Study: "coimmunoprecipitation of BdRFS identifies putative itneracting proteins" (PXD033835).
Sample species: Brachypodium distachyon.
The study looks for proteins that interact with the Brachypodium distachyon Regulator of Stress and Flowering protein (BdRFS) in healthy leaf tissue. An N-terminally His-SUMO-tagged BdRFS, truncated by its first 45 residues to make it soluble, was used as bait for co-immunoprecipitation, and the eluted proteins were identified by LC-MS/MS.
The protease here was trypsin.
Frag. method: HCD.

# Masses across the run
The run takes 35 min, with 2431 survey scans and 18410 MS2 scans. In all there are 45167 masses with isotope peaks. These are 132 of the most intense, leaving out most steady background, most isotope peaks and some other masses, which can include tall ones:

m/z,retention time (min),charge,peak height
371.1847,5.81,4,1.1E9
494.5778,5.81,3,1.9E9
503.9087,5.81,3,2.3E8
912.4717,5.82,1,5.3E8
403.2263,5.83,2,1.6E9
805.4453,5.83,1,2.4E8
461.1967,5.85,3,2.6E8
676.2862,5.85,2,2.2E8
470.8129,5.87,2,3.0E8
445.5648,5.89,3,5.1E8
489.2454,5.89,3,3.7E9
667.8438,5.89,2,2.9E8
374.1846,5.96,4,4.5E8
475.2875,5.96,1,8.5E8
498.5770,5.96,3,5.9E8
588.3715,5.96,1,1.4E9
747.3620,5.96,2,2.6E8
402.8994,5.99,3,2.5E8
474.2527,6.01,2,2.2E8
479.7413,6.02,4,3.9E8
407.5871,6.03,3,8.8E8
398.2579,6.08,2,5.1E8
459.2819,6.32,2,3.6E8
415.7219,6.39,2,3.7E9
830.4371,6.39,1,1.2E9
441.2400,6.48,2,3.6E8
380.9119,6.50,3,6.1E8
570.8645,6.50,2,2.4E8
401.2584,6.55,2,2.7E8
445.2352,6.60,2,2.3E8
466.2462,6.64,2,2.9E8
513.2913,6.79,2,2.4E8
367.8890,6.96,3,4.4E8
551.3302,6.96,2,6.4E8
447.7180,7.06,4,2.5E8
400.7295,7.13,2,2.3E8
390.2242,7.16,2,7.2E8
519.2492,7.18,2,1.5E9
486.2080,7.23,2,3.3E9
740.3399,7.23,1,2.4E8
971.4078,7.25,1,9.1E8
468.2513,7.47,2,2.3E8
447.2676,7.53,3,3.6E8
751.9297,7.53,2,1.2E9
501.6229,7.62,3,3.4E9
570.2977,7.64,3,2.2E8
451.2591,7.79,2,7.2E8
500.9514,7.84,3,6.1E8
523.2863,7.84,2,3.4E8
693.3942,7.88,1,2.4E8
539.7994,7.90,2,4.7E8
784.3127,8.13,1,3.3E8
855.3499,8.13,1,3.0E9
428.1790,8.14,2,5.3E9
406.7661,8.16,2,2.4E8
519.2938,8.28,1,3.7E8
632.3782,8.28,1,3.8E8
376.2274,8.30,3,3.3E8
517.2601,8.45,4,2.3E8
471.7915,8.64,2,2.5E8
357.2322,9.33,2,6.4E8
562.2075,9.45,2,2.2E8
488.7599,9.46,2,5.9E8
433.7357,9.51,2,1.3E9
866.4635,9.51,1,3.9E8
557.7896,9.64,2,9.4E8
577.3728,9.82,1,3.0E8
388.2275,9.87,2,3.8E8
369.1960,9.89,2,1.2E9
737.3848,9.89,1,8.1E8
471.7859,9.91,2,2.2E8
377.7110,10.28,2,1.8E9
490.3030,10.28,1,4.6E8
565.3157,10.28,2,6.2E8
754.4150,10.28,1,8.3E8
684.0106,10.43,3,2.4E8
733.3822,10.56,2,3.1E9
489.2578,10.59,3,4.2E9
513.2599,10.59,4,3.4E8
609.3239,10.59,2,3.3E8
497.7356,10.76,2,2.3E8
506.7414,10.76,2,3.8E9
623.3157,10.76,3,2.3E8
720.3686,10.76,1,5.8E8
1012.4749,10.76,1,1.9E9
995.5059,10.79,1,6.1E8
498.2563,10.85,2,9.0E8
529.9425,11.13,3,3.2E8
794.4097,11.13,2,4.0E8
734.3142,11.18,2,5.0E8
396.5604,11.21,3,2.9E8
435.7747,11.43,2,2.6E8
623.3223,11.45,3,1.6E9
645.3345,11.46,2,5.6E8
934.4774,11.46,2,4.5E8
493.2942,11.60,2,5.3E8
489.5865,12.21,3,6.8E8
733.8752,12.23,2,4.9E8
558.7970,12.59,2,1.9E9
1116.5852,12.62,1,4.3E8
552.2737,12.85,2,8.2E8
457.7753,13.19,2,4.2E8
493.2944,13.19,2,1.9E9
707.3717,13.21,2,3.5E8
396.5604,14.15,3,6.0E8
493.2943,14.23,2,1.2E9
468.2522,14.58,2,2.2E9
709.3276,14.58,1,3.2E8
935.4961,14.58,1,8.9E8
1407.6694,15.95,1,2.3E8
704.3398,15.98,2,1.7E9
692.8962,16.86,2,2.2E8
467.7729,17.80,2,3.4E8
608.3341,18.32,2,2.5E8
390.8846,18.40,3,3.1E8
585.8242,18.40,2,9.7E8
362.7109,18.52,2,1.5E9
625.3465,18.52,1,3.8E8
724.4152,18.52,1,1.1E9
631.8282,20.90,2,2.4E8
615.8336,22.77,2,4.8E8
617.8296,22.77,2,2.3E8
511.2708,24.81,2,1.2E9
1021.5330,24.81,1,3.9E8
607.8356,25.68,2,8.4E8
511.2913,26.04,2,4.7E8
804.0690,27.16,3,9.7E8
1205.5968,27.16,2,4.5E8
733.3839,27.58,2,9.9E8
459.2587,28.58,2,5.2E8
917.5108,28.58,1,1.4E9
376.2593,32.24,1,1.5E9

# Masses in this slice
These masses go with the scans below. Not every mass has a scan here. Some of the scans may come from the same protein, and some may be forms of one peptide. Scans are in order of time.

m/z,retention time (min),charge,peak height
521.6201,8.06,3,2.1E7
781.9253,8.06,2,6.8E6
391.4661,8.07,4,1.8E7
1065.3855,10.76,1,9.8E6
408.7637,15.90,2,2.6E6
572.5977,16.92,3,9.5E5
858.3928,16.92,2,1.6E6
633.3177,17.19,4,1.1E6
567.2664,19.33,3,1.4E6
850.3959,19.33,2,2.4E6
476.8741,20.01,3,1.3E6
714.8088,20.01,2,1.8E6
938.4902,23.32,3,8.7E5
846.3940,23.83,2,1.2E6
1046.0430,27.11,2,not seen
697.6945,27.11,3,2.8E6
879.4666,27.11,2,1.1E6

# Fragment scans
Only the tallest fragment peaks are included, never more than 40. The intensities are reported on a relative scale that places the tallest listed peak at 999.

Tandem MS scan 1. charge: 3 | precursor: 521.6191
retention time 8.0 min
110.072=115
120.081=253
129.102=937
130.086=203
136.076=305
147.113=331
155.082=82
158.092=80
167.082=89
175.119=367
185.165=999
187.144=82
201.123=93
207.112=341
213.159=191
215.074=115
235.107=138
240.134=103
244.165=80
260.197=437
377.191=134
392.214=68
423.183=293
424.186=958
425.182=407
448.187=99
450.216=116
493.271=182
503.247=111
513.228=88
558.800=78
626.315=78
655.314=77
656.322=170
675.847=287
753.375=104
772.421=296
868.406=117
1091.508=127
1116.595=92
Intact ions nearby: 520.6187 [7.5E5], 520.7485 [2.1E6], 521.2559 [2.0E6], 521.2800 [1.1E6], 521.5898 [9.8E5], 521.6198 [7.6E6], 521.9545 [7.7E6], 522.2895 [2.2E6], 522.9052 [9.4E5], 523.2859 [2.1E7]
Fragment annotation: y1 +K = 147.113; y2 +L = 260.197; y7 = 772.421; y10 +SEK = 1116.595; y10^2+ = 558.800; y12^2+ +SF = 675.847; b2 +VI = 213.159; y1-H2O = 129.102; y1-NH3 = 130.086; a2 = 185.165; internal-PKGDD = 513.228; internal-PKGDDL = 626.315; immonium F = 120.081
Candidate peptides:
1) VISFSEKPKGDDLK | 90%
Source protein: Glucose-1-phosphate adenylyltransferase (LOC100839765, I1GNL6)

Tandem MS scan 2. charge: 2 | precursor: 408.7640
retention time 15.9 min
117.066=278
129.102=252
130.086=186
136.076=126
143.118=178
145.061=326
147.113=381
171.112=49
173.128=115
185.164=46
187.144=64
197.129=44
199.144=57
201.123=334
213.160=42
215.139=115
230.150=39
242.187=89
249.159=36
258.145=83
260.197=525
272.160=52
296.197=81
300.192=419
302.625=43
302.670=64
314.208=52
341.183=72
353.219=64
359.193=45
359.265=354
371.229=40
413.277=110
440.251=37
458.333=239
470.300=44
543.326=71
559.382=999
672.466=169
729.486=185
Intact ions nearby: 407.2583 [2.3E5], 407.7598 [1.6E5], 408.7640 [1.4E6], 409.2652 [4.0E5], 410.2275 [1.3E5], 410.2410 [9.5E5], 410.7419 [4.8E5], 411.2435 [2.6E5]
Fragment annotation: y1 +K = 147.113; y2 +L = 260.197; y3 +V = 359.265; y4 +V = 458.333; y5 +T = 559.382; y6 +I = 672.466; y7 +G = 729.486; b2 +SG = 145.061; b3 +I = 258.145; b4 +T = 359.193; y1-H2O = 129.102; y1-NH3 = 130.086; y2-H2O = 242.187; b4-H2O = 341.183; b5-H2O = 440.251; a2 = 117.066; a3 = 230.150; internal-GI-CO = 143.118; internal-GI = 171.112; internal-TV-CO = 173.128; internal-VL-CO = 185.164; internal-IT-CO = 187.144; internal-IT-H2O = 197.129; internal-VV = 199.144; internal-TV = 201.123; internal-VL = 213.160; internal-IT = 215.139; internal-GIT = 272.160; internal-ITV-H2O = 296.197; internal-TVV = 300.192; internal-ITV = 314.208; internal-GITV = 371.229; internal-ITVV = 413.277
Candidate peptides:
1) SGITVVLK | 99%
Source protein: Glucose-1-phosphate adenylyltransferase (LOC100839765, I1GNL6)

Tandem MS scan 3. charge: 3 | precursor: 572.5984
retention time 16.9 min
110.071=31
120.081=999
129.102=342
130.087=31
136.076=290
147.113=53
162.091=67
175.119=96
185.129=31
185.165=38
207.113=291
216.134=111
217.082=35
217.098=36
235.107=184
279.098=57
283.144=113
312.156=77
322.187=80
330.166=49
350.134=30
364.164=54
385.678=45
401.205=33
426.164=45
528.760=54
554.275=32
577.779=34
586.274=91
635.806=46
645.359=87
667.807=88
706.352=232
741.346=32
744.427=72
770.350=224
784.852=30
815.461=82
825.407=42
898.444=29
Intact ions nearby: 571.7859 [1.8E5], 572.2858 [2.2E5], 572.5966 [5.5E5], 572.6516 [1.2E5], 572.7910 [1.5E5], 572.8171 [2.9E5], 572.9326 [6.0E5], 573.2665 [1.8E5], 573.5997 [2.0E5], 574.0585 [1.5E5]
Fragment annotation: y1 +R = 175.119; y6 = 770.350; y6^2+ = 385.678; y7 +K = 898.444; y9^2+ +AS = 528.760; y10^2+ +D = 586.274; y11^2+ +Y = 667.807; y12^2+ +F = 741.346; y13^2+ +S = 784.852; b2 +FS = 235.107; y6-CH4SO = 706.352; y10-CH4SO^2+ = 554.275; y11-CH4SO^2+ = 635.806; b2-H2O = 217.098; b3-H2O = 364.164; a2 = 207.113; internal-SK = 216.134; internal-YD = 279.098; internal-YDA = 350.134; internal-FYD = 426.164; immonium F = 120.081; immonium Y = 136.076
Candidate peptides:
1) FSFYDASKPM[Oxidation]YTSR | 99%
Source protein: Glucose-1-phosphate adenylyltransferase (LOC100839765, I1GNL6)

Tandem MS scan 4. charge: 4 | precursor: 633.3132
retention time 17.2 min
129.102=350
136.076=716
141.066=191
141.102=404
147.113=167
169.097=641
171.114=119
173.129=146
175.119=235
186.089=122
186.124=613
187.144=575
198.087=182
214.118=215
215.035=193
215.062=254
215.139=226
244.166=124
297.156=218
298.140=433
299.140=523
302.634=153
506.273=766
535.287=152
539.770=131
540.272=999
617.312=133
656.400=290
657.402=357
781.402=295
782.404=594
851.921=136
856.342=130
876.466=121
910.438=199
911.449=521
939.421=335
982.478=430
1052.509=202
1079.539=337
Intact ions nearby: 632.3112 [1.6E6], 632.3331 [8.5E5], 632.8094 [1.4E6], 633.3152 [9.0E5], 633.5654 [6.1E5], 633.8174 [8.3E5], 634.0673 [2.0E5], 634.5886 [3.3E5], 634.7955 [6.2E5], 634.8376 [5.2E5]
Fragment annotation: y1 +R = 175.119; b2 +NV = 214.118; b3-H2O = 297.156; b3-NH3 = 298.140; a2 = 186.124
Candidate peptides:
1) NVTIANSEGVQEADRTSEGFHIR | 60%
Source protein: Glucose-1-phosphate adenylyltransferase (LOC100839765, I1GNL6), if the peptide is right

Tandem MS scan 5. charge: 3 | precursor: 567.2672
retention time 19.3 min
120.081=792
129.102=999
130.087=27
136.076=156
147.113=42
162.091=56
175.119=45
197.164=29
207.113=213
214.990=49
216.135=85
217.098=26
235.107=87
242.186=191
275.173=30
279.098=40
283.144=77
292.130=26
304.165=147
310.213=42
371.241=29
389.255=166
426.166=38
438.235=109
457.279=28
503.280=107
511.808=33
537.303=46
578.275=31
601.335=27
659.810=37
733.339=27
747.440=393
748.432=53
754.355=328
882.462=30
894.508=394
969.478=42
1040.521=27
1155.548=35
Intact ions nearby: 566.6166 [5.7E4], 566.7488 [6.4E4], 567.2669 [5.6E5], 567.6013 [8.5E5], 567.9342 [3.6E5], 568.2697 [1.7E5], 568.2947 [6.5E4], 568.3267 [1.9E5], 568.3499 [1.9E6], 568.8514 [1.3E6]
Against scan 3, the neutral mass is about 15.99 Da lighter. The peaks in common include scan 3's b2 and y1. Moved by the same mass, divided by the ion's charge: scan 3's y6 to 754.355, y7 to 882.462, y10^2+ to 578.275, y11^2+ to 659.810, y12^2+ to 733.339.
Fragment annotation: y1 +R = 175.119; y6 = 754.355; y7 +K = 882.462; y8 +S = 969.478; y9 +A = 1040.521; y10 +D = 1155.548; y10^2+ = 578.275; y11^2+ +Y = 659.810; y12^2+ +F = 733.339; b2 +FS = 235.107; b2-H2O = 217.098; a2 = 207.113; internal-FYD = 426.166; immonium F = 120.081; immonium Y = 136.076
Candidate peptides:
1) FSFYDASKPMYTSR | 99%
Source protein: Glucose-1-phosphate adenylyltransferase (LOC100839765, I1GNL6)

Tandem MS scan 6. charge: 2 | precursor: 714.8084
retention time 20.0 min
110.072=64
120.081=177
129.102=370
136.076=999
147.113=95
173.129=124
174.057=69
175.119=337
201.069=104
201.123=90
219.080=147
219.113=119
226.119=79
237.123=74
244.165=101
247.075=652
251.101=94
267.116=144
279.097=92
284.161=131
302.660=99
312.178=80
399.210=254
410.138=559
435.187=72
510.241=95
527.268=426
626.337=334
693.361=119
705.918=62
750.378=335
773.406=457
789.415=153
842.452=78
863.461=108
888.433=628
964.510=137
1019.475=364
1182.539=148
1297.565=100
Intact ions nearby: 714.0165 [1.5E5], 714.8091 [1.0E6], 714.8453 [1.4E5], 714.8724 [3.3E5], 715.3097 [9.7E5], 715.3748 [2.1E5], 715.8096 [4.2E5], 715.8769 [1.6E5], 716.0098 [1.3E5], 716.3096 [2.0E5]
Fragment annotation: y1 +R = 175.119; y2 +H = 312.178; y3 +S = 399.210; y4 +Q = 527.268; y5 +V = 626.337; y6 +F = 773.406; y7 +D = 888.433; y8 +M = 1019.475; y8^2+ = 510.241; y9 +Y = 1182.539; y10 +D = 1297.565; b2 +MD = 247.075; b3 +Y = 410.138; a2 = 219.080; internal-DY-CO = 251.101; internal-DY = 279.097; immonium H = 110.072; immonium F = 120.081; immonium Y = 136.076
Candidate peptides:
1) MDYMDFVQSHR | 99%
Source protein: Glucose-1-phosphate adenylyltransferase (LOC100839765, I1GNL6)

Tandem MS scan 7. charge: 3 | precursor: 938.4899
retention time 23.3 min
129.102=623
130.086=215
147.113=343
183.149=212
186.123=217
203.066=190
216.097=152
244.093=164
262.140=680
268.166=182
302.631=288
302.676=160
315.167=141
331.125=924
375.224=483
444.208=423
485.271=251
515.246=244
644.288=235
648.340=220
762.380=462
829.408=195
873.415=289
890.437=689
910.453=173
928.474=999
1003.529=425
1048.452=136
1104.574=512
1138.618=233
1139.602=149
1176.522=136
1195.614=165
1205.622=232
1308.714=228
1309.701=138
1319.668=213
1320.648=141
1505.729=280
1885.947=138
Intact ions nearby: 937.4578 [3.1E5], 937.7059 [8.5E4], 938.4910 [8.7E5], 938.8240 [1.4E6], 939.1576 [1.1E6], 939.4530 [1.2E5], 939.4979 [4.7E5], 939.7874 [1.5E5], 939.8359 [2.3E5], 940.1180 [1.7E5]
Fragment annotation: y1 +K = 147.113; y2 +D = 262.140; y3 +I = 375.224; y5 +C[Carbamidomethyl]I = 648.340; y6 +N = 762.380; y7 +Q = 890.437; y8 +I = 1003.529; y9 +T = 1104.574; y10 +T = 1205.622; y11 +N = 1319.668; y13 +GE = 1505.729; b2 +SD = 203.066; b3 +Q = 331.125; b4 +L = 444.208; b5 +A = 515.246; b6 +E = 644.288; b8 +GK = 829.408; b9 +V = 928.474; b11 +PI = 1138.618; b13 +GI = 1308.714; y1-H2O = 129.102; y1-NH3 = 130.086; y7-NH3 = 873.415; b9-H2O = 910.453; internal-GK = 186.123; internal-NT = 216.097; internal-DQ = 244.093; internal-PIG = 268.166; internal-EGK = 315.167
Candidate peptides:
1) SDQLAEGKVPIGIGENTTIQNC[Carbamidomethyl]IIDK | 99%
Source protein: Glucose-1-phosphate adenylyltransferase (LOC100839765, I1GNL6)

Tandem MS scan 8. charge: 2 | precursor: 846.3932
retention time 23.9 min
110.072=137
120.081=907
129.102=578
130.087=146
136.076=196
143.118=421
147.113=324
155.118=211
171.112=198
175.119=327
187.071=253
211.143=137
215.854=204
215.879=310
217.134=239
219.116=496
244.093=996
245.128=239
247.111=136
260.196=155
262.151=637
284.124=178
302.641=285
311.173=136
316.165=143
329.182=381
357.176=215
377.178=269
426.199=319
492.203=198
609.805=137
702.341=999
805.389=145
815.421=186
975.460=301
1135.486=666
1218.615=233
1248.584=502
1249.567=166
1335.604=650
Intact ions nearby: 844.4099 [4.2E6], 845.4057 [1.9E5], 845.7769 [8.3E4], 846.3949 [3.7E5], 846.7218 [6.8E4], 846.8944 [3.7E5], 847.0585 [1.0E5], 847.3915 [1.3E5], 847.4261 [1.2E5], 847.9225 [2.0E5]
Fragment annotation: y1 +R = 175.119; y2 +S = 262.151; y3 +D = 377.178; y4 +D = 492.203; y6 +PI = 702.341; y7 +L = 815.421; y8 +C[Carbamidomethyl] = 975.460; y9 +C[Carbamidomethyl] = 1135.486; y11 +SI = 1335.604; b2 +DA = 187.071; b3 +G = 244.093; b4 +I = 357.176; b5-H2O = 426.199; a4 = 329.182; internal-GI-CO = 143.118; internal-GI = 171.112; internal-LP = 211.143
Candidate peptides:
1) DAGISIC[Carbamidomethyl]C[Carbamidomethyl]LPIDDSR | 99%
Source protein: Glucose-1-phosphate adenylyltransferase (LOC100839765, I1GNL6)

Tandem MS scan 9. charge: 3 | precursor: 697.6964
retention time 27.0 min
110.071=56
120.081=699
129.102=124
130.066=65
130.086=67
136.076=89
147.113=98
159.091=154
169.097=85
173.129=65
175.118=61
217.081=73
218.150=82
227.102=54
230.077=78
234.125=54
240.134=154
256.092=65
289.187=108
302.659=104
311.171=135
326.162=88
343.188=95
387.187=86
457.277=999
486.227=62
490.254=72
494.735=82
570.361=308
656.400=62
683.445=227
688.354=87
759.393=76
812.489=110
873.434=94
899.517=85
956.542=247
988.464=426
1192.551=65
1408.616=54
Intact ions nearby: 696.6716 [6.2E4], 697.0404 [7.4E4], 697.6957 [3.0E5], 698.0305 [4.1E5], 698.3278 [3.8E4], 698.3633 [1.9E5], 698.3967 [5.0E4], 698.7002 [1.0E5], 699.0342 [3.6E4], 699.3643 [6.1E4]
Fragment annotation: y1 +K = 147.113; y2 +A = 218.150; y3 +A = 289.187; y5 +PA = 457.277; y6 +I = 570.361; y7 +I = 683.445; y8 +E = 812.489; y9 +S = 899.517; y10 +G = 956.542; b2 +WR = 343.188; b3 +F = 490.254; b5 +PT = 688.354; b6 +A = 759.393; b7 +N = 873.434; b8 +D = 988.464; b8^2+ = 494.735; b10 +FG = 1192.551; b12 +SE = 1408.616; y1-H2O = 129.102; y1-NH3 = 130.086; b2-NH3 = 326.162; b8-NH3^2+ = 486.227; internal-PA = 169.097; internal-SE = 217.081; internal-ND = 230.077; internal-PAA = 240.134; internal-PAAA = 311.171; internal-GSEI = 387.187; immonium F = 120.081; immonium W = 159.091
Candidate peptides:
1) WRFPTANDFGSEIIPAAAK | 99%
Source protein: Glucose-1-phosphate adenylyltransferase (LOC100839765, I1GNL6)

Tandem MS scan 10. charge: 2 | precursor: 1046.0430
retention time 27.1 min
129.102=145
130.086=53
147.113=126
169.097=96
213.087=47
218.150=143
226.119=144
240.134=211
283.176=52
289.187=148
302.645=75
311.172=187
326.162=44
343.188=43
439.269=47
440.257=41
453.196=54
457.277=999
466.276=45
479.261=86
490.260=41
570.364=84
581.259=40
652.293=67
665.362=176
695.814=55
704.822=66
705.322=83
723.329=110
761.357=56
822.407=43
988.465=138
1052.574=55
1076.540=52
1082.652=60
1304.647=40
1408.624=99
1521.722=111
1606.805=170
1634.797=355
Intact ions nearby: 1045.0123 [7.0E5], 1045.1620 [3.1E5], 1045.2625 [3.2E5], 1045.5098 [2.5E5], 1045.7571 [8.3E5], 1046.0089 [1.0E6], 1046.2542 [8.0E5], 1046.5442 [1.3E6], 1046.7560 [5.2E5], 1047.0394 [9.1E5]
Same neutral mass as scan 9, at another charge and at about the same time. Shared peaks include scan 9's b3, b8, b12, y1, y2, y3, y5 and y6.
Fragment annotation: y1 +K = 147.113; y2 +A = 218.150; y3 +A = 289.187; y5 +PA = 457.277; y6 +I = 570.364; b2 +WR = 343.188; b3 +F = 490.260; b8 = 988.465; b12 = 1408.624; b12^2+ = 704.822; b13 +I = 1521.722; b13^2+ = 761.357; b14 +I = 1634.797; y1-H2O = 129.102; y1-NH3 = 130.086; b2-NH3 = 326.162; b12-H2O^2+ = 695.814; a14 = 1606.805; internal-PA = 169.097; internal-PAA = 240.134; internal-PAAA = 311.172; b12^2+ isotope = 705.322
Candidate peptides:
1) WRFPTANDFGSEIIPAAAK | 99%
Source protein: Glucose-1-phosphate adenylyltransferase (LOC100839765, I1GNL6)

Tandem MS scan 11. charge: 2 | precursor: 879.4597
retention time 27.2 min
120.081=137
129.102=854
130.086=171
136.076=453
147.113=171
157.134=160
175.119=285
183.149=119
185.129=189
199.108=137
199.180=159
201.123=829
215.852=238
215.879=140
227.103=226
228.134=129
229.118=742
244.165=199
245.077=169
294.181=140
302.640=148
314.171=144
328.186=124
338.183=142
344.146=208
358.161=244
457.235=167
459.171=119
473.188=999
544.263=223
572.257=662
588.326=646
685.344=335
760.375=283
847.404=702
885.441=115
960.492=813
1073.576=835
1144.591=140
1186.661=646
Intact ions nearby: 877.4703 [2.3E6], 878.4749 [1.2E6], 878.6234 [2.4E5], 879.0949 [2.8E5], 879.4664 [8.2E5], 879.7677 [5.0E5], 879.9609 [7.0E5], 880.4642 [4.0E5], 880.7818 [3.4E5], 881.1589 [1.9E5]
Fragment annotation: y1 +R = 175.119; y2 +Y = 338.183; y4 +HL = 588.326; y6 +GD = 760.375; y7 +S = 847.404; y8 +L = 960.492; y9 +I = 1073.576; y10 +I = 1186.661; b2 +DI = 229.118; b3 +E = 358.161; b4 +D = 473.188; b5 +V = 572.257; b6 +I = 685.344; a2 = 201.123; a5 = 544.263; internal-ED = 245.077; internal-DVI = 328.186; internal-EDV = 344.146; immonium Y = 136.076
Candidate peptides:
1) DIEDVIILSGDHLYR | 99%
Source protein: Glucose-1-phosphate adenylyltransferase (LOC100839765, I1GNL6)

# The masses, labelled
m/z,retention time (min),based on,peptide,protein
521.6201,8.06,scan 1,VISFSEKPKGDDLK,Glucose-1-phosphate adenylyltransferase (I1GNL6)
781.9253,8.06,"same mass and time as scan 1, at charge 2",VISFSEKPKGDDLK,Glucose-1-phosphate adenylyltransferase (I1GNL6)
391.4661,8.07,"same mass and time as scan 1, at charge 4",VISFSEKPKGDDLK,Glucose-1-phosphate adenylyltransferase (I1GNL6)
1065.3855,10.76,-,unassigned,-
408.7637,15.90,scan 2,SGITVVLK,Glucose-1-phosphate adenylyltransferase (I1GNL6)
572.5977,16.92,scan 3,FSFYDASKPM[Oxidation]YTSR,Glucose-1-phosphate adenylyltransferase (I1GNL6)
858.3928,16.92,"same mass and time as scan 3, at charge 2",FSFYDASKPM[Oxidation]YTSR,Glucose-1-phosphate adenylyltransferase (I1GNL6)
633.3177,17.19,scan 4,NVTIANSEGVQEADRTSEGFHIR (uncertain),"Glucose-1-phosphate adenylyltransferase (I1GNL6), if the peptide is right"
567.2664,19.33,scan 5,FSFYDASKPMYTSR,Glucose-1-phosphate adenylyltransferase (I1GNL6)
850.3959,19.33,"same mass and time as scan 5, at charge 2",FSFYDASKPMYTSR,Glucose-1-phosphate adenylyltransferase (I1GNL6)
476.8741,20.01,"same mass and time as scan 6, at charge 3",MDYMDFVQSHR,Glucose-1-phosphate adenylyltransferase (I1GNL6)
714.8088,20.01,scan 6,MDYMDFVQSHR,Glucose-1-phosphate adenylyltransferase (I1GNL6)
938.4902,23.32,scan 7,SDQLAEGKVPIGIGENTTIQNC[Carbamidomethyl]IIDK,Glucose-1-phosphate adenylyltransferase (I1GNL6)
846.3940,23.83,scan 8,DAGISIC[Carbamidomethyl]C[Carbamidomethyl]LPIDDSR,Glucose-1-phosphate adenylyltransferase (I1GNL6)
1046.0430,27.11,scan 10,WRFPTANDFGSEIIPAAAK,Glucose-1-phosphate adenylyltransferase (I1GNL6)
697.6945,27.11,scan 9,WRFPTANDFGSEIIPAAAK,Glucose-1-phosphate adenylyltransferase (I1GNL6)
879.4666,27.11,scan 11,DIEDVIILSGDHLYR,Glucose-1-phosphate adenylyltransferase (I1GNL6)

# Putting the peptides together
- Scans 1, 2, 3, 5, 6, 7, 8, 9, 10 and 11: 8 peptides of Glucose-1-phosphate adenylyltransferase (LOC100839765, I1GNL6). These scans cover residues 190-215, 218-232, 247-260, 301-319, 355-368, 432-457 and 487-494 of its 504 residues. Scan 4 may belong here too.